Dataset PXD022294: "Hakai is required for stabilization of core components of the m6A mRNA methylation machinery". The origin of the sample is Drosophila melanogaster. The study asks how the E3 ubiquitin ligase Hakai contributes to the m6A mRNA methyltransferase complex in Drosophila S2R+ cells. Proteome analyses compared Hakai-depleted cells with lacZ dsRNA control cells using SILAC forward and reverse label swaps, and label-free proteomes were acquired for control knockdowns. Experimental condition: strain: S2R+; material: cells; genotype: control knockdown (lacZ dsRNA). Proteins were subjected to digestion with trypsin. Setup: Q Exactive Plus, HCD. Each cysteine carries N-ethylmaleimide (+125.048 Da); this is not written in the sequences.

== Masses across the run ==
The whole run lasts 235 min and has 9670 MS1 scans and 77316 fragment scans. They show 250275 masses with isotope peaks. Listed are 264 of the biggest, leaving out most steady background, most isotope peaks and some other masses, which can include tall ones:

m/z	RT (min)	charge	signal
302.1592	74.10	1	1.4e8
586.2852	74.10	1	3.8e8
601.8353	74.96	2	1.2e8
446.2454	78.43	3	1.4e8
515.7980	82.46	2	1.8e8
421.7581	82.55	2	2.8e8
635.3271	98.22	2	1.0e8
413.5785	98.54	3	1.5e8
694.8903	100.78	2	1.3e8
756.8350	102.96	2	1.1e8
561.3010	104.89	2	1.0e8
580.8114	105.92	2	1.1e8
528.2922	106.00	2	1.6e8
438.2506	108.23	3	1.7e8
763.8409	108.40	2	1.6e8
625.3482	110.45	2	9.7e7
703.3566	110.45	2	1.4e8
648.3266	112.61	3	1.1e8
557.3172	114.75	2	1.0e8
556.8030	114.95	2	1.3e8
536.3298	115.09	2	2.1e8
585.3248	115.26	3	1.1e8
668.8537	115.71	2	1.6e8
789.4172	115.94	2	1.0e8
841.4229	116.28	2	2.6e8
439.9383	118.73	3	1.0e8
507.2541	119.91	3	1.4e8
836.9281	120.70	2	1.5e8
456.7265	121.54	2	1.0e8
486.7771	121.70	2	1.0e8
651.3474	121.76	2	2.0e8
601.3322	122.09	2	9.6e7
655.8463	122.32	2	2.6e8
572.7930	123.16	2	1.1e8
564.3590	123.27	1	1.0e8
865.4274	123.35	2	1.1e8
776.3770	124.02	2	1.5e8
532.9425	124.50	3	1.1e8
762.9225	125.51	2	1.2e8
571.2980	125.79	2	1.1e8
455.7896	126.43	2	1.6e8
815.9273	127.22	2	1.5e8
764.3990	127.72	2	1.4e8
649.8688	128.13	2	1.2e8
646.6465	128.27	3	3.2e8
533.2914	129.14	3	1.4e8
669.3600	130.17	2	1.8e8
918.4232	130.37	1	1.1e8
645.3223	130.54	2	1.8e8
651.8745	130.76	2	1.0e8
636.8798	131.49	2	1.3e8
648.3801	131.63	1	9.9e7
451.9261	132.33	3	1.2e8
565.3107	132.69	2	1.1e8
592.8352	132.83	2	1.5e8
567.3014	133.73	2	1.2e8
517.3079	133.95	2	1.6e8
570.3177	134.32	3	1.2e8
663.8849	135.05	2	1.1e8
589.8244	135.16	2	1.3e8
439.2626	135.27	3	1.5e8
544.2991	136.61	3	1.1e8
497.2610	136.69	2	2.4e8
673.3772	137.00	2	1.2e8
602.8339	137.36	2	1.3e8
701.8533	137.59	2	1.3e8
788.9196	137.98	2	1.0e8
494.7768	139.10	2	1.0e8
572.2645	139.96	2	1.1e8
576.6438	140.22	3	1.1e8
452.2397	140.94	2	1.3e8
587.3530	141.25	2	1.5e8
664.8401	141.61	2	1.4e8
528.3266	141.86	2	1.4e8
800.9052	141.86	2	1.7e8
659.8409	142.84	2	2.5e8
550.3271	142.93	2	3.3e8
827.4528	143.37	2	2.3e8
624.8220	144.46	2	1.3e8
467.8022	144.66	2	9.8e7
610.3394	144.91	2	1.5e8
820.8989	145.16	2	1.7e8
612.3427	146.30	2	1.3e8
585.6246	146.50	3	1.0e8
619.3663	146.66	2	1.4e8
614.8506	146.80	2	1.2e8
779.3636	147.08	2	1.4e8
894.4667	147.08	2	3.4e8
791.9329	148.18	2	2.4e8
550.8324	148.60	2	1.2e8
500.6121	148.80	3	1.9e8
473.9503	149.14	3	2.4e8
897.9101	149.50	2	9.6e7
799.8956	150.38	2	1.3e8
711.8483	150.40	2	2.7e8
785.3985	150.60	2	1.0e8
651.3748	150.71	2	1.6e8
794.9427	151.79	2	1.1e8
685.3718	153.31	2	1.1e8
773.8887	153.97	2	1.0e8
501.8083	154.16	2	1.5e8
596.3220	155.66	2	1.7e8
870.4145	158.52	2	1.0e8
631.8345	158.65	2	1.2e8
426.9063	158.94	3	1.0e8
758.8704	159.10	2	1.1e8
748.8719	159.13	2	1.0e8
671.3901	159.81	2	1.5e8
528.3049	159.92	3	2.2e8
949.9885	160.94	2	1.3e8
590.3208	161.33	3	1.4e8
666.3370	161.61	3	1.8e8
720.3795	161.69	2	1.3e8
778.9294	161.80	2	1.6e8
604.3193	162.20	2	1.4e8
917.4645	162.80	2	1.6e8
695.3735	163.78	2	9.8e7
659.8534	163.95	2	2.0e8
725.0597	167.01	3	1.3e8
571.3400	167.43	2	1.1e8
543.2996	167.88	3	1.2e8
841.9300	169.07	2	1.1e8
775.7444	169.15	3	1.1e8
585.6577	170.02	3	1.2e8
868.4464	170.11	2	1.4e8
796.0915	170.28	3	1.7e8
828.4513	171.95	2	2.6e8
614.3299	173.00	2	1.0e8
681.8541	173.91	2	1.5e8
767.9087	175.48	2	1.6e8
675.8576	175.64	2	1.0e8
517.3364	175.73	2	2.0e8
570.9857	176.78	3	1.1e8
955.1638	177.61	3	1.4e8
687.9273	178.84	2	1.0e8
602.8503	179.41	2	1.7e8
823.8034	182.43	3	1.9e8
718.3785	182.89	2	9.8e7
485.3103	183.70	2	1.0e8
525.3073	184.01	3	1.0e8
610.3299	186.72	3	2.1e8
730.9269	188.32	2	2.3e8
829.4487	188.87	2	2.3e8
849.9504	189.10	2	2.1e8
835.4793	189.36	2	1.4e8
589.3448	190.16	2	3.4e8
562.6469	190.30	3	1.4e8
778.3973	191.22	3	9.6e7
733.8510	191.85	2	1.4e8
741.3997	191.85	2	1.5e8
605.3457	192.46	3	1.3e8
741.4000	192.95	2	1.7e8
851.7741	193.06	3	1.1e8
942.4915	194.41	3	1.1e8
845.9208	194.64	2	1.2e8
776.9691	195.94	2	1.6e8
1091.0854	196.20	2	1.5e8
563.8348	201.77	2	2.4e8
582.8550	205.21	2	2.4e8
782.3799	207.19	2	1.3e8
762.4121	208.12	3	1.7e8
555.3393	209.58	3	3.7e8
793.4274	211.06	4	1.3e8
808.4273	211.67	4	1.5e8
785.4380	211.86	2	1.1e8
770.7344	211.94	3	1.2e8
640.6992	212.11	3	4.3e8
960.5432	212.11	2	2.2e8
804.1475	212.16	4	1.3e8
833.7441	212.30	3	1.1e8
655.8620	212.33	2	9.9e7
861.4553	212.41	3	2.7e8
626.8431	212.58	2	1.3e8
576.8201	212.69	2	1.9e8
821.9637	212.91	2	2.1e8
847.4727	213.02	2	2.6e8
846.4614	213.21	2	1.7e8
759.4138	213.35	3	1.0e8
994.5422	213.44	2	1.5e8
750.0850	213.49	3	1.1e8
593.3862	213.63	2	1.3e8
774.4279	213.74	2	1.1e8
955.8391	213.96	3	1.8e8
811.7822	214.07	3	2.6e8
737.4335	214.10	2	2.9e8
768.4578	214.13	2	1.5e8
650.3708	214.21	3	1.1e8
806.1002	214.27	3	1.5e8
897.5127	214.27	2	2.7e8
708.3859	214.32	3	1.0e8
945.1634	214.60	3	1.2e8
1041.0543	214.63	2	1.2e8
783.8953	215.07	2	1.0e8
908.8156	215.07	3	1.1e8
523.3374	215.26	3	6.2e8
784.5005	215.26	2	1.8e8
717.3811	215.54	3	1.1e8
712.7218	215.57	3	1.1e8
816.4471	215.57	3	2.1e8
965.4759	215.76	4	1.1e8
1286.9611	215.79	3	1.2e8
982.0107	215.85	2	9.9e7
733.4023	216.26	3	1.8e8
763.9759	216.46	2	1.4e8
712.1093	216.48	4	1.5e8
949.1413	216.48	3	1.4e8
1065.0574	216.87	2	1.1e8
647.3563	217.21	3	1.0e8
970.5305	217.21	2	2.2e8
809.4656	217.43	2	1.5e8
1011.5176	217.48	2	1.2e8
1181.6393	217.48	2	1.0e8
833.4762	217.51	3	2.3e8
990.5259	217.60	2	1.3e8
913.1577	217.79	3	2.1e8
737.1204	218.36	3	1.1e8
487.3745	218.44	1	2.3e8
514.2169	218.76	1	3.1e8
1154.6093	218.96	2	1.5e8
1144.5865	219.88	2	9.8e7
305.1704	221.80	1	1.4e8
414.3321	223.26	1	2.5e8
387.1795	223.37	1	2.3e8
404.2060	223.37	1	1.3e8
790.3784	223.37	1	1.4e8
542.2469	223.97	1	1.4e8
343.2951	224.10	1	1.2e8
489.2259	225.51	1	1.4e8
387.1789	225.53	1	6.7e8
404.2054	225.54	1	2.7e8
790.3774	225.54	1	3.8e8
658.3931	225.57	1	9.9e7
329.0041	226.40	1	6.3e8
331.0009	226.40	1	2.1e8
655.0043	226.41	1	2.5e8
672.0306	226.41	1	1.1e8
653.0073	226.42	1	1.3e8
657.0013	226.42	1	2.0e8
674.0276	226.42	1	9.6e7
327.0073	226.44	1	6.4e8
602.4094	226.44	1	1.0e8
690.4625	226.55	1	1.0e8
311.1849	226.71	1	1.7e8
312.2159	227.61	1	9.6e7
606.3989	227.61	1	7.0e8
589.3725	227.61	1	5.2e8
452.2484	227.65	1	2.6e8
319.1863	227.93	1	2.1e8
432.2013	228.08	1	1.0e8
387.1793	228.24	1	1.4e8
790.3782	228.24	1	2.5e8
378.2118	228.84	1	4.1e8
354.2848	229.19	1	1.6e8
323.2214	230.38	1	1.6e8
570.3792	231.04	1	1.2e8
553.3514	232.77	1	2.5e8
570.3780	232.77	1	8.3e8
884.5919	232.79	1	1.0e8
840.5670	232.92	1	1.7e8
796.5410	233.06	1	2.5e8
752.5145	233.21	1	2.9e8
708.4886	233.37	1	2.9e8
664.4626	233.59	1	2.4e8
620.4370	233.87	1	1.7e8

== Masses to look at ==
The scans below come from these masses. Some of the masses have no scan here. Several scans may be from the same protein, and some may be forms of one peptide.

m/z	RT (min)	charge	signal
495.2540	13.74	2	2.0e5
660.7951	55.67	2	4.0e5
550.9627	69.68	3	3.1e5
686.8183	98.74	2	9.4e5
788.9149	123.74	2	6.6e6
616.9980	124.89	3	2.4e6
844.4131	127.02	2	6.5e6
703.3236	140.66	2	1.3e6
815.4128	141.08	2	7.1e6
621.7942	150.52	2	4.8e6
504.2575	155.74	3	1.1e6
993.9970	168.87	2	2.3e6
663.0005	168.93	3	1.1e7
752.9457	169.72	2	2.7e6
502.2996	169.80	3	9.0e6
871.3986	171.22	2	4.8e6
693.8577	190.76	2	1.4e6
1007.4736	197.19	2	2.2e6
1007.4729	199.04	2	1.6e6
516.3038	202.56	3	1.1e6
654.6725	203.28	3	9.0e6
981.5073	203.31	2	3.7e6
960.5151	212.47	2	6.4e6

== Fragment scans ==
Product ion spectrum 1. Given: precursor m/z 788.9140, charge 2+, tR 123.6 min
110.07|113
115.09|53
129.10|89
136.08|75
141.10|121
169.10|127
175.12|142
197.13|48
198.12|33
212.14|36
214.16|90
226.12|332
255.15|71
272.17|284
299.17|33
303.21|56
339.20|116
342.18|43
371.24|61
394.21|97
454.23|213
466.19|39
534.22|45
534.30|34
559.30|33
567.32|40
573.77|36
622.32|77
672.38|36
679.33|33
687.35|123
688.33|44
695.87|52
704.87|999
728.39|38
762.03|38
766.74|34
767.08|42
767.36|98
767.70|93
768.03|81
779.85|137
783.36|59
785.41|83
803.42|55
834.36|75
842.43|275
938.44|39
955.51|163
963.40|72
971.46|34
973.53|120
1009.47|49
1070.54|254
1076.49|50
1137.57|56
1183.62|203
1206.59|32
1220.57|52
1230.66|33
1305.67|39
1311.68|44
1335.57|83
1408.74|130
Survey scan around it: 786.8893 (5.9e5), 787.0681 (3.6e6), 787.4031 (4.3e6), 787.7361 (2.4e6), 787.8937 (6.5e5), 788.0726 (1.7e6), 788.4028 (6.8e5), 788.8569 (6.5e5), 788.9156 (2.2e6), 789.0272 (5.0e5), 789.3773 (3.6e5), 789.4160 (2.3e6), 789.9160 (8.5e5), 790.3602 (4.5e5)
Labelled peaks:
* 175.12 = y_1+
* 559.30 = y_4+
* 672.38 = y_5+
* 803.42 = y_6+
* 973.53 = y_8+
* 1230.66 = y_11+
Putative peptide: TGSTGSLGLMLQQQR
Match confidence: moderate
Other candidates: none found
From: Sterol regulatory element-binding protein cleavage-activating protein (SCAP, A1Z6J2), if the peptide is right

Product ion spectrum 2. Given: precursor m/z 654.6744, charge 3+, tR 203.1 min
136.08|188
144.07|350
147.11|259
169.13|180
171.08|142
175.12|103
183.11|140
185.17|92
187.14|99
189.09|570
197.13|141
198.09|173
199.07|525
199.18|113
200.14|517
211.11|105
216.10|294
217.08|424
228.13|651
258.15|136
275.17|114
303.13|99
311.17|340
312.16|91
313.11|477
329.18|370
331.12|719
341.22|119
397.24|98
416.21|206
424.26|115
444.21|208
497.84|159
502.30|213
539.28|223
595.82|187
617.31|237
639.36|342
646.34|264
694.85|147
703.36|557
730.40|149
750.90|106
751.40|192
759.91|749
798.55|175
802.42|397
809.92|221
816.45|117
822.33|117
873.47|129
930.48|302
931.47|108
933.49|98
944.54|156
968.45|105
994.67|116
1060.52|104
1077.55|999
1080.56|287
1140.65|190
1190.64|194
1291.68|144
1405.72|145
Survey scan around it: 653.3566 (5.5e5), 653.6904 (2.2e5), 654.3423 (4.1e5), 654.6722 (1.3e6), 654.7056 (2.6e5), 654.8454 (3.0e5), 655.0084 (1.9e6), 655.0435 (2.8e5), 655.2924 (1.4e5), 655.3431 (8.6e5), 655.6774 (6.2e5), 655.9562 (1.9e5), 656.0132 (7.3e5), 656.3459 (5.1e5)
Labelled peaks:
* 136.08 = imm(Y)
* 147.11 = y_1+
* 189.09 = a_2+
* 198.09 = int TN-H2O
* 199.07 = b_2-H2O+
* 200.14 = int NI-CO
* 216.10 = int TN
* 217.08 = b_2+
* 228.13 = int NI
* 258.15 = y_2-NH3+
* 275.17 = y_2+
* 303.13 = a_3+
* 311.17 = int TNI-H2O
* 313.11 = b_3-H2O+
* 329.18 = int TNI
* 331.12 = b_3+
* 341.22 = int NIL
* 416.21 = a_4+
* 444.21 = b_4+
* 502.30 = y_4+
* 539.28 = y_8++
* 595.82 = y_9++
* 639.36 = y_5+
* 646.34 = y_10++
* 694.85 = y_11-NH3++
* 703.36 = y_11++
* 750.90 = y_12-H2O++
* 751.40 = y_12-NH3++
* 759.91 = y_12++
* 802.42 = y_6+
* 816.45 = y_13++
* 873.47 = y_14++
* 930.48 = y_7+
* 1060.52 = y_8-NH3+
* 1077.55 = y_8+
* 1190.64 = y_9+
* 1291.68 = y_10+
* 1405.72 = y_11+
Putative peptide: DTNILNTIFQYHNLQK
Match confidence: very strong
Other candidates: none found
From: Sterol regulatory element-binding protein cleavage-activating protein (SCAP, A1Z6J2)

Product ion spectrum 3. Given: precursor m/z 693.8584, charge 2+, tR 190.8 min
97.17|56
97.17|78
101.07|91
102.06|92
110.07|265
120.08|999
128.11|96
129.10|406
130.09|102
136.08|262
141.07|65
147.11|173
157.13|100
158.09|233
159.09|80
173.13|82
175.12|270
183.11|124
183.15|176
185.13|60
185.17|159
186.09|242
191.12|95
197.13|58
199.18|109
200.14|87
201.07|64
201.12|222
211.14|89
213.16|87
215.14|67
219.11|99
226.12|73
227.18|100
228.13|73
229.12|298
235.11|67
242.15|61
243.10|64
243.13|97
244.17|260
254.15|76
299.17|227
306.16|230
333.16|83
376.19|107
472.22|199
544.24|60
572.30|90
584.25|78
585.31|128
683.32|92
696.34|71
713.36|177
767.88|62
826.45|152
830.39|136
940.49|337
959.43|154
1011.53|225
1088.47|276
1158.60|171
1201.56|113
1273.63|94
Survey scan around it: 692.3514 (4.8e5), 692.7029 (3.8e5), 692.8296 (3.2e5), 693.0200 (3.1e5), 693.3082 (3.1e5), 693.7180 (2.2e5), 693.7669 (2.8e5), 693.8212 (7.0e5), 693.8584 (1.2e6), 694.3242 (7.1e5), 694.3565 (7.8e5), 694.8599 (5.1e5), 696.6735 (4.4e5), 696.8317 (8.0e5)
Labelled peaks:
* 101.07 = imm(Q)
* 120.08 = imm(F)
* 129.10 = y_1-H2O+
* 130.09 = y_1-NH3+
* 147.11 = y_1+
* 201.12 = a_2+
* 229.12 = b_2+
* 244.17 = y_2+
* 299.17 = int ANL
* 333.16 = int FAN
* 376.19 = b_3+
* 472.22 = y_3+
* 544.24 = b_5-NH3+
* 585.31 = y_4+
* 696.34 = y_5-NH3+
* 713.36 = y_5+
* 826.45 = y_6+
* 940.49 = y_7+
* 1011.53 = y_8+
* 1158.60 = y_9+
* 1273.63 = y_10+
Putative peptide: LDFANLQLCPK
Match confidence: very strong
Other candidates: none found
From: Sterol regulatory element-binding protein cleavage-activating protein (SCAP, A1Z6J2)

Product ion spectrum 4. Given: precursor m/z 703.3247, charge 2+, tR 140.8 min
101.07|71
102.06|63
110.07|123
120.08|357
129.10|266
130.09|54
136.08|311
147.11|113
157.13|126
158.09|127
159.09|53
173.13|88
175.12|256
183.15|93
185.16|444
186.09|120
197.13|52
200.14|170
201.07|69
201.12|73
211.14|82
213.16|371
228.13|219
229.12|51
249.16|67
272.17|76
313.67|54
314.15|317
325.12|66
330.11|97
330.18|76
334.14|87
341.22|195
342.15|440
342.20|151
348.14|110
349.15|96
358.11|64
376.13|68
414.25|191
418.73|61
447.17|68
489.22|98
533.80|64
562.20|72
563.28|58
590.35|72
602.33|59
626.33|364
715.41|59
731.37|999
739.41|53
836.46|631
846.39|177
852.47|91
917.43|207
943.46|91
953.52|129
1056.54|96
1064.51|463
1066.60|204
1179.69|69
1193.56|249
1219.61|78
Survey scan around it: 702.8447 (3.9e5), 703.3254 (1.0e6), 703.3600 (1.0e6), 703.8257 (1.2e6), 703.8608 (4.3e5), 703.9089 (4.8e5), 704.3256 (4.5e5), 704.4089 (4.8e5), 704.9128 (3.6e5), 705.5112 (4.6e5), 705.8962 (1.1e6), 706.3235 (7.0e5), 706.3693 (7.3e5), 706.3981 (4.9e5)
Labelled peaks:
* 120.08 = imm(F)
* 158.09 = y_1-NH3+
* 175.12 = y_1+
* 314.15 = a_2+
* 334.14 = int FAD
* 342.15 = b_2+
* 447.17 = int CFA
* 489.22 = b_3+
* 562.20 = int CFAD
* 563.28 = y_5+
* 731.37 = y_7+
* 846.39 = y_8+
* 917.43 = y_9+
* 1064.51 = y_10+
Putative peptide: LCFADPASVSDR
Match confidence: very strong
Other candidates: none found
From: Sterol regulatory element-binding protein cleavage-activating protein (SCAP, A1Z6J2)
Probably mixed in: NLILTHIQELGR (2+, m/z 703.91): b_2+ 228.13, b_3+ 341.22, y_5+ 602.33, y_6+ 715.41, y_7+ 852.47, y_8+ 953.52, y_9+ 1066.60, y_10+ 1179.69

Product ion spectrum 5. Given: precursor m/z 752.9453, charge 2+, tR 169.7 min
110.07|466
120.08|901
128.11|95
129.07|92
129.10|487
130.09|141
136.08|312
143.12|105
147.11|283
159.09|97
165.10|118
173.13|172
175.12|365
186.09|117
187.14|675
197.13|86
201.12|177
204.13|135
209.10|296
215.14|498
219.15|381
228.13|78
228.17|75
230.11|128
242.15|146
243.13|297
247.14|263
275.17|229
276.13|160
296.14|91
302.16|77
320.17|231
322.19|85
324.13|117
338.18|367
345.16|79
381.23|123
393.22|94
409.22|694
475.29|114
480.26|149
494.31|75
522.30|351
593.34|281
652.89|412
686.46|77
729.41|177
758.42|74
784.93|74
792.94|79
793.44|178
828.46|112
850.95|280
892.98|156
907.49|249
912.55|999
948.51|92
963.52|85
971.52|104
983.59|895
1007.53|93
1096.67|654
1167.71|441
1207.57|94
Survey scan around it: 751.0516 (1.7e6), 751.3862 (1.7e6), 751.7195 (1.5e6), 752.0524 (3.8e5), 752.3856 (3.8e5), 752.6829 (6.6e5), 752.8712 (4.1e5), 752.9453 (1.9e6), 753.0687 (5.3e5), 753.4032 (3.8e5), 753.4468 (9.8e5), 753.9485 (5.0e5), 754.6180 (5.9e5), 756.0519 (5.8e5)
Labelled peaks:
* 110.07 = imm(H)
* 173.13 = a_2+
* 175.12 = y_1+
* 187.14 = int TL-CO
* 197.13 = int TL-H2O
* 201.12 = b_2+
* 209.10 = int HA
* 215.14 = int TL
* 243.13 = int EL
* 296.14 = int SHA
* 320.17 = b_3-H2O+
* 322.19 = int HAI
* 338.18 = b_3+
* 381.23 = a_4+
* 393.22 = int HAIA
* 409.22 = b_4+
* 494.31 = a_5+
* 522.30 = b_5+
* 593.34 = b_6+
* 652.89 = y_12++
* 686.46 = y_6+
* 912.55 = y_8+
* 983.59 = y_9+
* 1096.67 = y_10+
* 1167.71 = y_11+
Putative peptide: LSHAIAPELATLLR
Match confidence: very strong
Other candidates: none found
From: Sterol regulatory element-binding protein cleavage-activating protein (SCAP, A1Z6J2)

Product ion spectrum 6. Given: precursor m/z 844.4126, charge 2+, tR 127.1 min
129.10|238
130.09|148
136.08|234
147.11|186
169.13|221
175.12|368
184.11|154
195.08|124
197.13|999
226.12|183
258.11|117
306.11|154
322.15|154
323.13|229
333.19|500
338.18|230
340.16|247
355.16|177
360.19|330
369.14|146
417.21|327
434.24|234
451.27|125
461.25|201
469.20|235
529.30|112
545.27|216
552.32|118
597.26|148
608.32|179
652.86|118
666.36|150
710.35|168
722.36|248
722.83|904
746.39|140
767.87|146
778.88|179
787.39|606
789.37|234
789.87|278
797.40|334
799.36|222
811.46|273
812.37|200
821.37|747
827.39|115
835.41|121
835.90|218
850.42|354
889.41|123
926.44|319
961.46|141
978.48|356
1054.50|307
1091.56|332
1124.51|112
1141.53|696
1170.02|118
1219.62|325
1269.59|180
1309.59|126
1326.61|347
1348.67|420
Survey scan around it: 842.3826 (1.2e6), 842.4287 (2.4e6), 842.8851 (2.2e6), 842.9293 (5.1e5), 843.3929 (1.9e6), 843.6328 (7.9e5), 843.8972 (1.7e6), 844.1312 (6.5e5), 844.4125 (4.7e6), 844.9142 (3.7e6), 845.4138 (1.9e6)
Labelled peaks:
* 129.10 = y_1-H2O+
* 130.09 = y_1-NH3+
* 147.11 = y_1+
* 184.11 = a_2+
* 195.08 = b_2-NH3+
* 226.12 = int PQ
* 258.11 = int QE
* 322.15 = b_3-H2O+
* 323.13 = b_3-NH3+
* 333.19 = y_2+
* 340.16 = b_3+
* 355.16 = int PQE
* 461.25 = y_3+
* 469.20 = b_4+
* 597.26 = b_5+
* 608.32 = y_4+
* 710.35 = b_6+
* 722.36 = y_5+
* 778.88 = y_12-NH3++
* 787.39 = y_12++
* 821.37 = b_7-NH3+
* 835.41 = precursor-H2O++
* 835.90 = precursor-NH3++
* 850.42 = y_6+
* 961.46 = y_7-NH3+
* 978.48 = y_7+
* 1091.56 = y_8+
* 1219.62 = y_9+
* 1348.67 = y_10+
Putative peptide: NPQEQLQQNFQWK
Match confidence: very strong
Other candidates: none found
From: Sterol regulatory element-binding protein cleavage-activating protein (SCAP, A1Z6J2)

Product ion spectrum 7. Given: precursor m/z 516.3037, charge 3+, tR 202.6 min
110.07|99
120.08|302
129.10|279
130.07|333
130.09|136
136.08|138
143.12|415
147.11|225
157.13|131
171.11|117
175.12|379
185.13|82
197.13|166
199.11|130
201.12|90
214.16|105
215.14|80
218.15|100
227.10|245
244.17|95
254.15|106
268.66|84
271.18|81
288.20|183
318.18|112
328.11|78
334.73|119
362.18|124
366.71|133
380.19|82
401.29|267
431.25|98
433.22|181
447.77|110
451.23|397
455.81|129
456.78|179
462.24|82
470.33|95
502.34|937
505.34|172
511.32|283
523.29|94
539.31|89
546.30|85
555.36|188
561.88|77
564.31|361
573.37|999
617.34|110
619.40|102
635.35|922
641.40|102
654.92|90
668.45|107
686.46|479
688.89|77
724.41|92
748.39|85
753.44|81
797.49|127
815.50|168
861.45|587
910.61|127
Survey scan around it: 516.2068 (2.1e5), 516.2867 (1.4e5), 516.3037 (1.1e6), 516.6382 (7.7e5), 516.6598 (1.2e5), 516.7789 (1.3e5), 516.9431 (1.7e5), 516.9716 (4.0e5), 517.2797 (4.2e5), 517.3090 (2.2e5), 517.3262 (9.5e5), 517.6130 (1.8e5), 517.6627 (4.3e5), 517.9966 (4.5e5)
Compared with scan 5, this peptide measures about 42.01 Da heavier. Shared peaks include that scan's y_1+ and y_6+. Shifted by that mass: scan 5's b_3+ to 380.19, b_4+ to 451.23, b_5+ to 564.31, b_6+ to 635.35.
Labelled peaks:
* 110.07 = imm(H)
* 157.13 = int AI-CO
* 175.12 = y_1+
* 185.13 = int AI
* 199.11 = int PE-CO
* 215.14 = a_2+
* 227.10 = int PE
* 271.18 = y_2-NH3+
* 288.20 = y_2+
* 318.18 = b_6++
* 334.73 = y_6-H2O++
* 362.18 = b_3-H2O+
* 366.71 = b_7++
* 380.19 = b_3+
* 401.29 = y_3+
* 433.22 = b_4-H2O+
* 447.77 = y_8-H2O++
* 451.23 = b_4+
* 456.78 = y_8++
* 502.34 = y_4+
* 523.29 = b_10++
* 546.30 = b_5-H2O+
* 555.36 = y_5-H2O+
* 564.31 = b_5+
* 573.37 = y_5+
* 617.34 = b_6-H2O+
* 635.35 = b_6+
* 668.45 = y_6-H2O+
* 686.46 = y_6+
* 797.49 = y_7-H2O+
* 815.50 = y_7+
* 861.45 = b_8+
Putative peptide: [Acetyl]-LSHAIAPELATLLR
Match confidence: moderate
Other candidates: none found
From: Sterol regulatory element-binding protein cleavage-activating protein (SCAP, A1Z6J2), if the peptide is right

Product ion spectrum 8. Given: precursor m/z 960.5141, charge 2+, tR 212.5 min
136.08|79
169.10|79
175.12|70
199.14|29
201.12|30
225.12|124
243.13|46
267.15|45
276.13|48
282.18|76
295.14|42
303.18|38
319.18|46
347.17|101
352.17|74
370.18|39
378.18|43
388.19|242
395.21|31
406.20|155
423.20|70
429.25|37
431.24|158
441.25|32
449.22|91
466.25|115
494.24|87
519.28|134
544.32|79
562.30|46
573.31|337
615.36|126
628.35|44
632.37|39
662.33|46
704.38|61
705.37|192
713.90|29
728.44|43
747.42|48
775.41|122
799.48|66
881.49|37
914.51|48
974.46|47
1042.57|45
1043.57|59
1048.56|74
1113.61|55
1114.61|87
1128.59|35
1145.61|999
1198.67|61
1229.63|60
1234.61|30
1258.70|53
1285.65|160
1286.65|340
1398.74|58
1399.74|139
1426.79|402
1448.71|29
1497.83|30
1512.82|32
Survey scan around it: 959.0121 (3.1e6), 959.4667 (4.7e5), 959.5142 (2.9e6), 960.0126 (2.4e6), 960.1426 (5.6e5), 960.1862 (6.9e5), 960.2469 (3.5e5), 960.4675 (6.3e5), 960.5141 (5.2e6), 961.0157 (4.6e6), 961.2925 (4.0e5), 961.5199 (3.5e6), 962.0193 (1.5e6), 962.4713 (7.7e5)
Labelled peaks:
* 169.10 = int AP
* 175.12 = y_1+
* 267.15 = a_2+
* 276.13 = int FQ
* 282.18 = int PAL
* 295.14 = b_2+
* 303.18 = y_2+
* 347.17 = int FGAA
* 352.17 = b_3+
* 395.21 = a_4+
* 423.20 = b_4+
* 441.25 = int PPFV
* 466.25 = a_5+
* 494.24 = b_5+
* 573.31 = y_10++
* 662.33 = b_7+
* 705.37 = y_6+
* 713.90 = y_13++
* 747.42 = a_8+
* 775.41 = b_8+
* 1048.56 = y_9+
* 1128.59 = y_10-NH3+
* 1145.61 = y_10+
* 1258.70 = y_11+
* 1426.79 = y_13+
* 1497.83 = y_14+
Putative peptide: FFGAAPALPPFVPGTFQR
Match confidence: very strong
Other candidates: none found
From: Sterol regulatory element-binding protein cleavage-activating protein (SCAP, A1Z6J2)

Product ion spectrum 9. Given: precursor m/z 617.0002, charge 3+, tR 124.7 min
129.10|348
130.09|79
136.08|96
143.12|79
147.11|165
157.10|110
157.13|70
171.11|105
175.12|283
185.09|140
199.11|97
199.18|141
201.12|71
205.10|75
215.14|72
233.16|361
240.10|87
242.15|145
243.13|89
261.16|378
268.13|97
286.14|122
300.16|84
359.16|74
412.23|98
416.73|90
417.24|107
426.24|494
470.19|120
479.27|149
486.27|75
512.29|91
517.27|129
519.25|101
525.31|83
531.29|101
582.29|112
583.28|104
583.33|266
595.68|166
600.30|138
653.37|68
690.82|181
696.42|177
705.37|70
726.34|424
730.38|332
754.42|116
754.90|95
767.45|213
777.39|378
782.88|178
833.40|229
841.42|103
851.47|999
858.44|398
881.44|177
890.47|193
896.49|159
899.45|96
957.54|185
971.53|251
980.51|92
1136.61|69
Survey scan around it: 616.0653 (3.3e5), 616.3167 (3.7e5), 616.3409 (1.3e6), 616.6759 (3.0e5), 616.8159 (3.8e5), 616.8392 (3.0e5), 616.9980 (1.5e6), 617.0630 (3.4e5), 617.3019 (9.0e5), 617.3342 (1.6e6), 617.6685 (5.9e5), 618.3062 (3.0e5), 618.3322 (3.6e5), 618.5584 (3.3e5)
Labelled peaks:
* 129.10 = y_1-H2O+
* 130.09 = y_1-NH3+
* 147.11 = y_1+
* 242.15 = int IAG
* 268.13 = int EGV-H2O
* 286.14 = int EGV
* 300.16 = int LEG
* 359.16 = b_3+
* 412.23 = y_4+
* 417.24 = y_8-H2O++
* 426.24 = y_8++
* 470.19 = b_4-NH3+
* 525.31 = y_5+
* 582.29 = b_5-H2O+
* 583.28 = b_5-NH3+
* 600.30 = b_5+
* 653.37 = y_6+
* 754.42 = y_7+
* 851.47 = y_8+
* 881.44 = b_8-H2O+
* 899.45 = b_8+
* 980.51 = b_9-H2O+
* 1136.61 = y_11+
Putative peptide: QTEQILEGVPTQIAGHK
Match confidence: very strong
Other candidates: none found
From: Sterol regulatory element-binding protein cleavage-activating protein (SCAP, A1Z6J2)

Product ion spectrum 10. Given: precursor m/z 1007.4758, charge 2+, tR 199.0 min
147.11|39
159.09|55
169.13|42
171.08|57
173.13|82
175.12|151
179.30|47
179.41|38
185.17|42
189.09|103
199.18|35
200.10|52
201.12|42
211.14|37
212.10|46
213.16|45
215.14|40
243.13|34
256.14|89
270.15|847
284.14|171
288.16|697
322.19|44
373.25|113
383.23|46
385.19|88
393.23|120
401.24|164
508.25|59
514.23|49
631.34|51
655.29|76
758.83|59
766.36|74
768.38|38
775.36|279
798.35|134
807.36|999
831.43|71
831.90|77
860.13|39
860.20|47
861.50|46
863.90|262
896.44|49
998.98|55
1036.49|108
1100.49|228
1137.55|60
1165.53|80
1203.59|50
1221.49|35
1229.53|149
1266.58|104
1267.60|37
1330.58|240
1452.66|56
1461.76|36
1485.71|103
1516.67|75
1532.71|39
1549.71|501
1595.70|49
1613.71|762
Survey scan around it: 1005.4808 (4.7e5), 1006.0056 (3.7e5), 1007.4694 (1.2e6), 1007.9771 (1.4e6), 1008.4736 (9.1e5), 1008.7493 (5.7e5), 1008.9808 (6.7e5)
Labelled peaks:
* 159.09 = imm(W)
* 171.08 = b_2-H2O+
* 175.12 = y_1+
* 185.17 = int VL-CO
* 189.09 = b_2+
* 211.14 = int LP
* 213.16 = int VL
* 256.14 = int PW-CO
* 270.15 = b_3-H2O+
* 284.14 = int PW
* 288.16 = b_3+
* 322.19 = y_2+
* 373.25 = a_4+
* 383.23 = b_4-H2O+
* 385.19 = int PWT
* 393.23 = y_3+
* 401.24 = b_4+
* 508.25 = y_4+
* 514.23 = int PWTE
* 655.29 = y_5+
* 758.83 = y_12++
* 775.36 = y_13-CH4SO++
* 798.35 = y_13-H2O++
* 807.36 = y_13++
* 831.90 = y_14-CH4SO++
* 863.90 = y_14++
* 896.44 = y_7+
* 1036.49 = y_9-CH4SO+
* 1100.49 = y_9+
* 1165.53 = y_10-CH4SO+
* 1229.53 = y_10+
* 1266.58 = y_11-CH4SO+
* 1330.58 = y_11+
* 1452.66 = y_12-CH4SO+
* 1516.67 = y_12+
* 1549.71 = y_13-CH4SO+
* 1595.70 = y_13-H2O+
* 1613.71 = y_13+
Putative peptide: TSVLPWTEGM[Oxidation]QLM[Oxidation]DAFR
Match confidence: very strong
Other candidates: none found
From: Sterol regulatory element-binding protein cleavage-activating protein (SCAP, A1Z6J2)

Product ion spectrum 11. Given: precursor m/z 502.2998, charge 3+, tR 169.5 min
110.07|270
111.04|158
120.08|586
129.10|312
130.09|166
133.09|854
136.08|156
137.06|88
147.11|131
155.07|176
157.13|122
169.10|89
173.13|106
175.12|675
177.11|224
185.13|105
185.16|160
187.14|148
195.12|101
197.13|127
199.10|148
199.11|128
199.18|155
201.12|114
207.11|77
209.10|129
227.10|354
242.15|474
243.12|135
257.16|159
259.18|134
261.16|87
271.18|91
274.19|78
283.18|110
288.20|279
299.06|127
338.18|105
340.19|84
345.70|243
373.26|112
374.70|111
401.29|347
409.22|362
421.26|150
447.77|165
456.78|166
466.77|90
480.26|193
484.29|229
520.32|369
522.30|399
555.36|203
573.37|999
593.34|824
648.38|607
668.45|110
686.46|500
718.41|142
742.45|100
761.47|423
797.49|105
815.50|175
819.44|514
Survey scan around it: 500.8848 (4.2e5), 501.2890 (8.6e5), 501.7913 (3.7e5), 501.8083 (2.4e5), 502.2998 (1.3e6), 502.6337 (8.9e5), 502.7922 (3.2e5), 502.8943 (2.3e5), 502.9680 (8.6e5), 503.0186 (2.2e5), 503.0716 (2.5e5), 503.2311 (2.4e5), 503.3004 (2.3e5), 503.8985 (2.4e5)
Same neutral mass as scan 5, at another charge and at about the same time. Recurring here: scan 5's b_2+, b_3+, b_4+, b_5+, b_6+, y_1+ and y_6+.
Labelled peaks:
* 110.07 = imm(H)
* 157.13 = int AI-CO
* 169.10 = int AP
* 173.13 = a_2+
* 175.12 = y_1+
* 185.13 = int AI
* 199.11 = int PE-CO
* 201.12 = b_2+
* 209.10 = int HA
* 227.10 = int PE
* 271.18 = y_2-NH3+
* 288.20 = y_2+
* 338.18 = b_3+
* 340.19 = int PEL
* 345.70 = b_7++
* 401.29 = y_3+
* 409.22 = b_4+
* 447.77 = y_8-H2O++
* 456.78 = y_8++
* 466.77 = b_9++
* 522.30 = b_5+
* 555.36 = y_5-H2O+
* 573.37 = y_5+
* 593.34 = b_6+
* 668.45 = y_6-H2O+
* 686.46 = y_6+
* 797.49 = y_7-H2O+
* 815.50 = y_7+
* 819.44 = b_8+
Putative peptide: LSHAIAPELATLLR
Match confidence: very strong
Other candidates: none found
From: Sterol regulatory element-binding protein cleavage-activating protein (SCAP, A1Z6J2)

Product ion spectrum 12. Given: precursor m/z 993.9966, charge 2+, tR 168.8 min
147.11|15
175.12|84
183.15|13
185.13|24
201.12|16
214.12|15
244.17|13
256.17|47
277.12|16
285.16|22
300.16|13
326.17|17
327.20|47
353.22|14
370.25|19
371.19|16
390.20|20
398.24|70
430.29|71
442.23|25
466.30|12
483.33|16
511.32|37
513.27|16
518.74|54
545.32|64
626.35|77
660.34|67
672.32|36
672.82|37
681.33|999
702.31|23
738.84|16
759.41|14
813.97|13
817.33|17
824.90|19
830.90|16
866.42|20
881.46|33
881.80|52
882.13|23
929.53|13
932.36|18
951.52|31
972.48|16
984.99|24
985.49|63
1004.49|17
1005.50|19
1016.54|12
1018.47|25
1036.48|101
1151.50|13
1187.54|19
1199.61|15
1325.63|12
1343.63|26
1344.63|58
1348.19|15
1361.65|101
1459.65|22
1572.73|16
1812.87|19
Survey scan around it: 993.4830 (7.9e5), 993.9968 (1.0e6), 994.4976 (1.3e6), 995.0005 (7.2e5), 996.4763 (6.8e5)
Labelled peaks:
* 175.12 = y_1+
* 185.13 = b_2+
* 214.12 = int AAA
* 256.17 = b_3+
* 300.16 = int ALD
* 326.17 = int LDP
* 327.20 = b_4+
* 370.25 = a_5+
* 371.19 = int AALD
* 398.24 = b_5+
* 430.29 = y_3+
* 483.33 = a_6+
* 511.32 = b_6+
* 545.32 = y_4+
* 626.35 = b_7+
* 660.34 = y_5+
* 672.32 = y_11-H2O++
* 672.82 = y_11-NH3++
* 681.33 = y_11++
* 702.31 = int PLDFND
* 738.84 = y_12++
* 830.90 = y_14++
* 866.42 = y_15++
* 951.52 = b_10+
* 984.99 = precursor-H2O++
* 985.49 = precursor-NH3++
* 1018.47 = y_8-H2O+
* 1036.48 = y_8+
* 1151.50 = y_9+
* 1343.63 = y_11-H2O+
* 1344.63 = y_11-NH3+
* 1361.65 = y_11+
* 1459.65 = y_12-NH3+
* 1572.73 = y_13-NH3+
* 1812.87 = b_17+
Putative peptide: ALAAALDPLDFNDDDVRR
Match confidence: very strong
Other candidates: none found
From: Sterol regulatory element-binding protein cleavage-activating protein (SCAP, A1Z6J2)

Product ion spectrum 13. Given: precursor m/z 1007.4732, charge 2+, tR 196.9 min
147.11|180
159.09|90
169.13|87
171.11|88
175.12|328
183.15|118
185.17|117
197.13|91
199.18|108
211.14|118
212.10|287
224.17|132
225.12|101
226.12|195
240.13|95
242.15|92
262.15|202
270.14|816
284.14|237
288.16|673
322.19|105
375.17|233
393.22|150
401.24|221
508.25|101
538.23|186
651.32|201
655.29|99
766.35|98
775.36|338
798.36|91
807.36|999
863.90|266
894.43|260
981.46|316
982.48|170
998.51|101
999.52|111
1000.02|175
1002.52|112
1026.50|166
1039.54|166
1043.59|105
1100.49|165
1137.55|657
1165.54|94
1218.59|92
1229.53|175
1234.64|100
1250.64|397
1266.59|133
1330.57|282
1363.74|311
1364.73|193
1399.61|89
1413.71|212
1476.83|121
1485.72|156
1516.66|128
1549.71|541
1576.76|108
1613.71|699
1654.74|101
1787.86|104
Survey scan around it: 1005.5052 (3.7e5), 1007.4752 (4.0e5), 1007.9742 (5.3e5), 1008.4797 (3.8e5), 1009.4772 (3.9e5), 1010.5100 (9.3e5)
The same precursor as scan 10, but 2 min earlier. The peaks in common include scan 10's y_5+, y_9+, y_10+, y_11+, y_12+, y_13+, y_13++ and y_14++.
Labelled peaks:
* 159.09 = imm(W)
* 175.12 = y_1+
* 270.14 = b_3-H2O+
* 288.16 = b_3+
* 322.19 = y_2+
* 393.22 = y_3+
* 401.24 = b_4+
* 508.25 = y_4+
* 655.29 = y_5+
* 775.36 = y_13-CH4SO++
* 798.36 = y_13-H2O++
* 807.36 = y_13++
* 863.90 = y_14++
* 1100.49 = y_9+
* 1165.54 = y_10-CH4SO+
* 1229.53 = y_10+
* 1266.59 = y_11-CH4SO+
* 1330.57 = y_11+
* 1516.66 = y_12+
* 1549.71 = y_13-CH4SO+
* 1613.71 = y_13+
Putative peptide: TSVLPWTEGM[Oxidation]QLM[Oxidation]DAFR
Match confidence: very strong
Other candidates: none found
From: Sterol regulatory element-binding protein cleavage-activating protein (SCAP, A1Z6J2)

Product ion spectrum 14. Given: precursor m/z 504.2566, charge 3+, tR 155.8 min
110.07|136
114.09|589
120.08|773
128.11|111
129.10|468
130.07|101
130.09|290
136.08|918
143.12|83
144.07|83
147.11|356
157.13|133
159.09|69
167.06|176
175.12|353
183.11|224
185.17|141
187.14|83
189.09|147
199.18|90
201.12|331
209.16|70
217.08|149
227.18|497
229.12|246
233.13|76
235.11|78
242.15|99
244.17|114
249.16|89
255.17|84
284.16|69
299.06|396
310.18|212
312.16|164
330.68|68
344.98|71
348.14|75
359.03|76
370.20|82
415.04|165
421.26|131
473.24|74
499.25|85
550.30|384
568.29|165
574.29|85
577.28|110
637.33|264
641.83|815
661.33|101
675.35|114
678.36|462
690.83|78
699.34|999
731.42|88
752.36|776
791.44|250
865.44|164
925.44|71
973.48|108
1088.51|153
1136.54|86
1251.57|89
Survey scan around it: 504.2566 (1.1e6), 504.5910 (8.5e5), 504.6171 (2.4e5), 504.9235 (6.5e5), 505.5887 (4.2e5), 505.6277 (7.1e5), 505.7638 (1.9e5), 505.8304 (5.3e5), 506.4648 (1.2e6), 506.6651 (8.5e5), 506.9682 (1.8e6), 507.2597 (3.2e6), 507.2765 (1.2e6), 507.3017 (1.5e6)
Labelled peaks:
* 120.08 = imm(F)
* 129.10 = y_1-H2O+
* 130.09 = y_1-NH3+
* 136.08 = imm(Y)
* 147.11 = y_1+
* 201.12 = a_2+
* 229.12 = b_2+
* 310.18 = y_2+
* 473.24 = y_3+
* 568.29 = y_8++
* 574.29 = y_4+
* 641.83 = y_9++
* 690.83 = y_10-NH3++
* 699.34 = y_10++
Putative peptide: LDFYRLETYYK
Match confidence: very strong
Other candidates: none found
From: Sterol regulatory element-binding protein cleavage-activating protein (SCAP, A1Z6J2)

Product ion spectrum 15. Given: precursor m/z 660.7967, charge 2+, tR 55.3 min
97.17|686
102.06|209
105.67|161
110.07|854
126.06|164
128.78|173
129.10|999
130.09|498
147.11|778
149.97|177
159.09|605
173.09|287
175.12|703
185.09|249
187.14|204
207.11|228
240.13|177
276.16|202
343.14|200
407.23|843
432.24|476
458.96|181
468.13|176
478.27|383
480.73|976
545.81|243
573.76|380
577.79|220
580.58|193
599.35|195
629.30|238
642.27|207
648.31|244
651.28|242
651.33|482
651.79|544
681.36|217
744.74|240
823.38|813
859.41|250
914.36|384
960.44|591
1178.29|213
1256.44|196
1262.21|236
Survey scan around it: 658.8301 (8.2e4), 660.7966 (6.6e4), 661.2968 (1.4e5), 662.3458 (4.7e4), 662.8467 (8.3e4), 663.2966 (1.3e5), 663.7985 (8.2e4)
Labelled peaks:
* 102.06 = imm(E)
* 110.07 = imm(H)
* 129.10 = y_1-H2O+
* 130.09 = y_1-NH3+
* 147.11 = y_1+
* 159.09 = imm(W)
* 343.14 = b_3-H2O+
* 407.23 = y_3+
* 478.27 = y_4+
* 480.73 = y_8++
* 573.76 = y_9++
* 651.79 = precursor-H2O++
* 823.38 = y_7+
* 914.36 = b_8+
* 960.44 = y_8+
Putative peptide: SSWHESEAPYK
Match confidence: very strong
Other candidates: none found
From: Sterol regulatory element-binding protein cleavage-activating protein (SCAP, A1Z6J2)

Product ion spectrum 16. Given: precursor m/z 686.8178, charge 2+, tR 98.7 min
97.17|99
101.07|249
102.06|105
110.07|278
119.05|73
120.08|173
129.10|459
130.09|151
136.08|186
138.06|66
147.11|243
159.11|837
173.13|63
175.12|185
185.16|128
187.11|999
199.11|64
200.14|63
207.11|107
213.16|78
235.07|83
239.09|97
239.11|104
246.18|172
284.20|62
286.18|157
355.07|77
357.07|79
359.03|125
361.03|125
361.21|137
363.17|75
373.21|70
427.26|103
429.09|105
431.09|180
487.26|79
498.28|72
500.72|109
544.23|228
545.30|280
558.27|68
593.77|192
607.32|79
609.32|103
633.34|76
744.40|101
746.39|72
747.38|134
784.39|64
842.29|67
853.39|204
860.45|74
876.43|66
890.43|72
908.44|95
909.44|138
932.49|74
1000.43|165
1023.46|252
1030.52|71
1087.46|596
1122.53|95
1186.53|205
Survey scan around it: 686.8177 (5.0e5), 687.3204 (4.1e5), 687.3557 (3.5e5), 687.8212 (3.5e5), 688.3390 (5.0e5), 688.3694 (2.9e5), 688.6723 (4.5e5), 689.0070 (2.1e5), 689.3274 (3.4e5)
Labelled peaks:
* 102.06 = imm(E)
* 120.08 = imm(F)
* 129.10 = y_1-H2O+
* 130.09 = y_1-NH3+
* 147.11 = y_1+
* 159.11 = a_2+
* 187.11 = b_2+
* 235.07 = int SM[Oxidation]
* 246.18 = y_2+
* 286.18 = b_3+
* 361.21 = y_3+
* 373.21 = b_4+
* 500.72 = y_8++
* 544.23 = y_9++
* 593.77 = y_10++
* 609.32 = y_5+
* 853.39 = y_7+
* 1000.43 = y_8+
* 1023.46 = y_9-CH4SO+
* 1087.46 = y_9+
* 1122.53 = y_10-CH4SO+
* 1186.53 = y_10+
Putative peptide: SVVSM[Oxidation]DETFDVK
Match confidence: very strong
Other candidates: none found
From: Sterol regulatory element-binding protein cleavage-activating protein (SCAP, A1Z6J2)

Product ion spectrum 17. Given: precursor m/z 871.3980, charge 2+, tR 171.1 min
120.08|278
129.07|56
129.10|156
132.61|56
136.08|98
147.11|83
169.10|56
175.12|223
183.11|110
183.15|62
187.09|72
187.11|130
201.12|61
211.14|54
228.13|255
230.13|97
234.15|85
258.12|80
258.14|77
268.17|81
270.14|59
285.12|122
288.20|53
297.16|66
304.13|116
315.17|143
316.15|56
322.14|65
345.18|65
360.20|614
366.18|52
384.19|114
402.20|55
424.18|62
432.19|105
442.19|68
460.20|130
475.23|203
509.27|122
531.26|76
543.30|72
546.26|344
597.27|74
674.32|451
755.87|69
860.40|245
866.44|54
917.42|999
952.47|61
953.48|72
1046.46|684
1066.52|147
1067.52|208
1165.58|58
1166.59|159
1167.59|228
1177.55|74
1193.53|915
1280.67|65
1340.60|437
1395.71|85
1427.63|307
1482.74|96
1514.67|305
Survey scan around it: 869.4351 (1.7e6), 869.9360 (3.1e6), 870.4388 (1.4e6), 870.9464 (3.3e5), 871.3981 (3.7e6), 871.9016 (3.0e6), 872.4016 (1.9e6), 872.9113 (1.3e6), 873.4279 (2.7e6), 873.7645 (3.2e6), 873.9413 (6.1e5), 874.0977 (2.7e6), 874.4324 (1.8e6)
Labelled peaks:
* 120.08 = imm(F)
* 129.07 = b_2+
* 169.10 = int VS-H2O
* 175.12 = y_1+
* 187.11 = int VS
* 228.13 = b_3+
* 258.14 = int AVS
* 297.16 = b_4-H2O+
* 304.13 = int SSF-H2O
* 315.17 = b_4+
* 322.14 = int SSF
* 345.18 = int AVSS
* 360.20 = y_3+
* 384.19 = b_5-H2O+
* 402.20 = b_5+
* 424.18 = int FFE
* 475.23 = y_4+
* 531.26 = b_6-H2O+
* 546.26 = y_5+
* 597.27 = y_10++
* 674.32 = y_6+
* 860.40 = y_7+
* 917.42 = y_8+
* 1046.46 = y_9+
* 1193.53 = y_10+
* 1340.60 = y_11+
* 1427.63 = y_12+
* 1514.67 = y_13+
Putative peptide: GAVSSFFEGWQADGQR
Match confidence: very strong
Other candidates: none found
From: Sterol regulatory element-binding protein cleavage-activating protein (SCAP, A1Z6J2)

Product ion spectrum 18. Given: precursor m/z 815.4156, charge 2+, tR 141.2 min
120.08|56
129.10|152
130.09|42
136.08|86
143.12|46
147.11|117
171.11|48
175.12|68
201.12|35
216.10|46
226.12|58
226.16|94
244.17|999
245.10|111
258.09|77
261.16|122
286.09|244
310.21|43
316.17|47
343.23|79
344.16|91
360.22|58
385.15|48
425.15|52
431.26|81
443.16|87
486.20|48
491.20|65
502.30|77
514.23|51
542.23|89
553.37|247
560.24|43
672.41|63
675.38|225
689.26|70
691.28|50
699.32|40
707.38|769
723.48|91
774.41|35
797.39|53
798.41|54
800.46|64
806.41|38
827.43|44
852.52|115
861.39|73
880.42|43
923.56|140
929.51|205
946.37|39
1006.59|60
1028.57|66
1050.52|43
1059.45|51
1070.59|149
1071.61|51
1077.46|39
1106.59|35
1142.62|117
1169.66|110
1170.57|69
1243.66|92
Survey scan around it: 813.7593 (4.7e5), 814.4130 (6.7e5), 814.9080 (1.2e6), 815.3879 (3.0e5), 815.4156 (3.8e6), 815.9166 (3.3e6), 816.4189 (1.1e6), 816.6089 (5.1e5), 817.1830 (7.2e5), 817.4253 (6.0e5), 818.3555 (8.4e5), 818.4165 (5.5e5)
Labelled peaks:
* 129.10 = y_1-H2O+
* 130.09 = y_1-NH3+
* 143.12 = int GL-CO
* 147.11 = y_1+
* 171.11 = int GL
* 226.16 = y_2-H2O+
* 244.17 = y_2+
* 245.10 = int PM[Oxidation]
* 310.21 = int PLV
* 343.23 = y_3+
* 344.16 = int PM[Oxidation]V
* 443.16 = b_4-H2O+
* 491.20 = int PM[Oxidation]VM[Oxidation]
* 542.23 = b_5-H2O+
* 553.37 = y_5+
* 560.24 = b_5+
* 675.38 = y_13-CH4SO++
* 689.26 = b_6-H2O+
* 691.28 = int PM[Oxidation]VM[Oxidation]AE
* 707.38 = y_13++
* 723.48 = y_7+
* 806.41 = precursor-H2O++
* 852.52 = y_8+
* 923.56 = y_9+
* 946.37 = b_9-H2O+
* 1006.59 = y_10-CH4SO+
* 1059.45 = b_10-H2O+
* 1070.59 = y_10+
* 1077.46 = b_10+
* 1169.66 = y_11+
Putative peptide: ESPM[Oxidation]VM[Oxidation]AEGLPLVPK
Match confidence: very strong
Other candidates: none found
From: Sterol regulatory element-binding protein cleavage-activating protein (SCAP, A1Z6J2)

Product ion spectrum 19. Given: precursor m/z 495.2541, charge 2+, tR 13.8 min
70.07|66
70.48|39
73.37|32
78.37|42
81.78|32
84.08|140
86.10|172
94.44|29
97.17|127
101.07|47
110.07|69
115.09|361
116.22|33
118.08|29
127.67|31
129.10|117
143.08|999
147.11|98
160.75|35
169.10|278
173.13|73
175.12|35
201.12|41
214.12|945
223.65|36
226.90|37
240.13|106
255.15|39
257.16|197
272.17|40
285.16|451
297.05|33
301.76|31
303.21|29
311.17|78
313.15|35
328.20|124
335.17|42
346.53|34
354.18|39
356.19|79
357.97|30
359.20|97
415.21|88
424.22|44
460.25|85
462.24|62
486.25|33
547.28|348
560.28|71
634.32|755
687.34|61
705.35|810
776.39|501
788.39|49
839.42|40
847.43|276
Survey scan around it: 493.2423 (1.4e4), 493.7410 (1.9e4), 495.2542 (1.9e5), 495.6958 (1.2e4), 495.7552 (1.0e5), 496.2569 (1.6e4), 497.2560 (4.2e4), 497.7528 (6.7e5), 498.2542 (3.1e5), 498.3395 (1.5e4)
Labelled peaks:
* 70.07 = imm(P)
* 115.09 = a_2+
* 143.08 = b_2+
* 175.12 = y_1+
* 214.12 = b_3+
* 255.15 = y_2-NH3+
* 257.16 = a_4+
* 272.17 = y_2+
* 285.16 = b_4+
* 328.20 = a_5+
* 356.19 = b_5+
* 359.20 = y_3+
* 415.21 = y_9-H2O++
* 424.22 = y_9++
* 460.25 = y_4+
* 486.25 = precursor-H2O++
* 547.28 = y_5+
* 634.32 = y_6+
* 687.34 = y_7-H2O+
* 705.35 = y_7+
* 776.39 = y_8+
* 847.43 = y_9+
Putative peptide: AAAAASSTSPR
Match confidence: very strong
Other candidates: none found
From: Sterol regulatory element-binding protein cleavage-activating protein (SCAP, A1Z6J2)

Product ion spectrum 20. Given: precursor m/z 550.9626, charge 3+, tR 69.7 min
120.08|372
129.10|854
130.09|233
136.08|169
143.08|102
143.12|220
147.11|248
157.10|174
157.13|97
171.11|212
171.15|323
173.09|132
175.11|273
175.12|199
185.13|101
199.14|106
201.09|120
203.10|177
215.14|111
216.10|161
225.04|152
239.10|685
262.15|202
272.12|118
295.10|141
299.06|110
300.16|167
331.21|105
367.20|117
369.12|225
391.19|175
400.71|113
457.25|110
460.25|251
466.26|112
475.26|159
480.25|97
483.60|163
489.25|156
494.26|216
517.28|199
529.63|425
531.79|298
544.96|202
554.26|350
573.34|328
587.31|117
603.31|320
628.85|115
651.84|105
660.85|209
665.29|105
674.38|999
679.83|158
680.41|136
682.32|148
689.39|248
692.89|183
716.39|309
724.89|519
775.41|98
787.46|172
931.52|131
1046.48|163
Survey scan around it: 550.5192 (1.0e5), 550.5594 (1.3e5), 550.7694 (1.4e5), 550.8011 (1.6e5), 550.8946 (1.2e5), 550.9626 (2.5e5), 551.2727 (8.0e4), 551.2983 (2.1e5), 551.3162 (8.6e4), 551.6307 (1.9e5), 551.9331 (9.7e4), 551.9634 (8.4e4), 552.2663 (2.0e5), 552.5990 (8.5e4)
Labelled peaks:
* 157.10 = b_3-H2O++
* 175.11 = a_2+
* 175.12 = y_1+
* 203.10 = b_2+
* 300.16 = int LEG
* 331.21 = y_3+
* 460.25 = y_4+
* 480.25 = b_8-H2O++
* 483.60 = y_12+++
* 489.25 = b_8++
* 517.28 = y_13+++
* 529.63 = precursor-CH4SO+++
* 544.96 = precursor-H2O+++
* 573.34 = y_5+
* 587.31 = b_10-H2O++
* 651.84 = b_11-H2O++
* 660.85 = b_11++
* 674.38 = y_6+
* 692.89 = y_12-CH4SO++
* 724.89 = y_12++
* 775.41 = y_13++
* 787.46 = y_7+
Putative peptide: TTKEEM[Oxidation]KITLEGVR
Match confidence: very strong
Other candidates: none found
From: Sterol regulatory element-binding protein cleavage-activating protein (SCAP, A1Z6J2)

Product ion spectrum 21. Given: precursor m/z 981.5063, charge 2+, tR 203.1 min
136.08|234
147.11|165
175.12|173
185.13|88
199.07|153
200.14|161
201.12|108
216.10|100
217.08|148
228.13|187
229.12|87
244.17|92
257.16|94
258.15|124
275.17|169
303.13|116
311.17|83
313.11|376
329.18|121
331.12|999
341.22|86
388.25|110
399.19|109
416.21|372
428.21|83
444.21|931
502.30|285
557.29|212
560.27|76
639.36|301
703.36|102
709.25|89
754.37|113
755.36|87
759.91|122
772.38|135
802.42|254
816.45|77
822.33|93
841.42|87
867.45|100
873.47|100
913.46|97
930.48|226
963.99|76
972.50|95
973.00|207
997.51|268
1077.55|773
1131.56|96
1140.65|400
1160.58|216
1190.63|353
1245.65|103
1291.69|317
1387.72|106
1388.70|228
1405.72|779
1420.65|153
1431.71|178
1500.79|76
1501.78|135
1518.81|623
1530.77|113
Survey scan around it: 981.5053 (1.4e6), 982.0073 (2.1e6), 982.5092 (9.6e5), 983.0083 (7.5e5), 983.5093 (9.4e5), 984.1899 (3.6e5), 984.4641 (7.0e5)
The same neutral mass as scan 2, in a different charge state and at about the same time. The peaks in common include that scan's y_8+, y_9+, y_10+, y_11+, y_11++, y_12++, y_13++ and y_14++.
Labelled peaks:
* 136.08 = imm(Y)
* 147.11 = y_1+
* 199.07 = b_2-H2O+
* 200.14 = int NI-CO
* 216.10 = int TN
* 217.08 = b_2+
* 228.13 = int NI
* 257.16 = y_2-H2O+
* 258.15 = y_2-NH3+
* 275.17 = y_2+
* 303.13 = a_3+
* 311.17 = int TNI-H2O
* 313.11 = b_3-H2O+
* 329.18 = int TNI
* 331.12 = b_3+
* 341.22 = int NIL
* 388.25 = y_3+
* 416.21 = a_4+
* 444.21 = b_4+
* 502.30 = y_4+
* 557.29 = b_5+
* 639.36 = y_5+
* 703.36 = y_11++
* 754.37 = b_7-H2O+
* 755.36 = b_7-NH3+
* 759.91 = y_12++
* 772.38 = b_7+
* 802.42 = y_6+
* 816.45 = y_13++
* 867.45 = b_8-H2O+
* 873.47 = y_14++
* 913.46 = y_7-NH3+
* 930.48 = y_7+
* 972.50 = precursor-H2O++
* 973.00 = precursor-NH3++
* 1077.55 = y_8+
* 1190.63 = y_9+
* 1291.69 = y_10+
* 1387.72 = y_11-H2O+
* 1388.70 = y_11-NH3+
* 1405.72 = y_11+
* 1500.79 = y_12-H2O+
* 1501.78 = y_12-NH3+
* 1518.81 = y_12+
Putative peptide: DTNILNTIFQYHNLQK
Match confidence: very strong
Other candidates: none found
From: Sterol regulatory element-binding protein cleavage-activating protein (SCAP, A1Z6J2)

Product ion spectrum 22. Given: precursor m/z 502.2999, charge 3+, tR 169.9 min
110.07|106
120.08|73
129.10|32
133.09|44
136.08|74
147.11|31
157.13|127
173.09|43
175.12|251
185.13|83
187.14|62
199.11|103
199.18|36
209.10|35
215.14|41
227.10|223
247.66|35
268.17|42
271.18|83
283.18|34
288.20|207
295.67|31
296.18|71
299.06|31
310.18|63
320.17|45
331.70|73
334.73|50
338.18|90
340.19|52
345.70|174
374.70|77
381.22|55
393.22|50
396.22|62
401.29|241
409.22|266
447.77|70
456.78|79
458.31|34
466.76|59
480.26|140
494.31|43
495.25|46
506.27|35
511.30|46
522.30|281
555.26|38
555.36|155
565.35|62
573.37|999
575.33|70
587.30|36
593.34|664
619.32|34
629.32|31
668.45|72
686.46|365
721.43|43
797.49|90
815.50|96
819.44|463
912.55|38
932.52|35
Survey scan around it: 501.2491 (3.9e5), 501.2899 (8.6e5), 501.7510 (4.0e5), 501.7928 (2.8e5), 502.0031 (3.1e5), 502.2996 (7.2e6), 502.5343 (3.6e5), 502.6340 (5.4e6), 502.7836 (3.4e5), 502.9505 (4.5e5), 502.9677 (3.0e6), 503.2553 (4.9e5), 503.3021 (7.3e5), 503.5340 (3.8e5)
Same precursor as scan 11 and at about the same time. Shared peaks include scan 11's b_9++, y_1+, y_2+, y_3+, y_5+, y_6+, y_7+ and y_8++.
Labelled peaks:
* 110.07 = imm(H)
* 157.13 = int AI-CO
* 173.09 = int AT
* 175.12 = y_1+
* 185.13 = int AI
* 187.14 = int TL-CO
* 199.11 = int PE-CO
* 209.10 = int HA
* 215.14 = int TL
* 227.10 = int PE
* 271.18 = y_2-NH3+
* 288.20 = y_2+
* 320.17 = b_3-H2O+
* 334.73 = y_6-H2O++
* 338.18 = b_3+
* 340.19 = int PEL
* 345.70 = b_7++
* 381.22 = a_4+
* 393.22 = int HAIA
* 401.29 = y_3+
* 409.22 = b_4+
* 447.77 = y_8-H2O++
* 456.78 = y_8++
* 466.76 = b_9++
* 494.31 = a_5+
* 522.30 = b_5+
* 555.36 = y_5-H2O+
* 565.35 = a_6+
* 573.37 = y_5+
* 575.33 = b_6-H2O+
* 593.34 = b_6+
* 668.45 = y_6-H2O+
* 686.46 = y_6+
* 797.49 = y_7-H2O+
* 815.50 = y_7+
* 819.44 = b_8+
* 912.55 = y_8+
* 932.52 = b_9+
Putative peptide: LSHAIAPELATLLR
Match confidence: very strong
Other candidates: none found
From: Sterol regulatory element-binding protein cleavage-activating protein (SCAP, A1Z6J2)

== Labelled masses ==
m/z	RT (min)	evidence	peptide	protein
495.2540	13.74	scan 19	AAAAASSTSPR	SCAP
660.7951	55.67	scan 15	SSWHESEAPYK	SCAP
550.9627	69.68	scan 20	TTKEEM[Oxidation]KITLEGVR	SCAP
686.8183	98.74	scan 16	SVVSM[Oxidation]DETFDVK	SCAP
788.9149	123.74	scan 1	TGSTGSLGLMLQQQR (uncertain)	SCAP, if the peptide is right
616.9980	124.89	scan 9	QTEQILEGVPTQIAGHK	SCAP
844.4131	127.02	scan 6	NPQEQLQQNFQWK	SCAP
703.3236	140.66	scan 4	LCFADPASVSDR	SCAP
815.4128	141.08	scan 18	ESPM[Oxidation]VM[Oxidation]AEGLPLVPK	SCAP
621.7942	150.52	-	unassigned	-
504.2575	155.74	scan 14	LDFYRLETYYK	SCAP
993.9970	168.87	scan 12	ALAAALDPLDFNDDDVRR	SCAP
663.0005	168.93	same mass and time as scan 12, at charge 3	ALAAALDPLDFNDDDVRR	SCAP
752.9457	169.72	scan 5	LSHAIAPELATLLR	SCAP
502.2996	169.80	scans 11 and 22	LSHAIAPELATLLR	SCAP
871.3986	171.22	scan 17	GAVSSFFEGWQADGQR	SCAP
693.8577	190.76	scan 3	LDFANLQLCPK	SCAP
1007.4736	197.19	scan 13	TSVLPWTEGM[Oxidation]QLM[Oxidation]DAFR	SCAP
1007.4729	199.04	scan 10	TSVLPWTEGM[Oxidation]QLM[Oxidation]DAFR	SCAP
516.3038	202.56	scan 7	[Acetyl]-LSHAIAPELATLLR (uncertain)	SCAP, if the peptide is right
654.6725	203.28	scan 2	DTNILNTIFQYHNLQK	SCAP
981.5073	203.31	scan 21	DTNILNTIFQYHNLQK	SCAP
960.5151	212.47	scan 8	FFGAAPALPPFVPGTFQR	SCAP

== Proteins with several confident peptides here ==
- Scans 2, 3, 4, 5, 6, 8, 9, 10, 11, 12, 13, 14, 15, 16, 17, 18, 19, 20, 21 and 22: 16 peptides of Sterol regulatory element-binding protein cleavage-activating protein (SCAP, A1Z6J2). These scans cover residues 11-21, 177-193, 264-279, 449-460, 556-573, 580-591, 670-685, 757-816, 856-883, 1007-1017, 1059-1072 and 1236-1246 of its 1276 residues. Scans 1 and 7 may belong here too.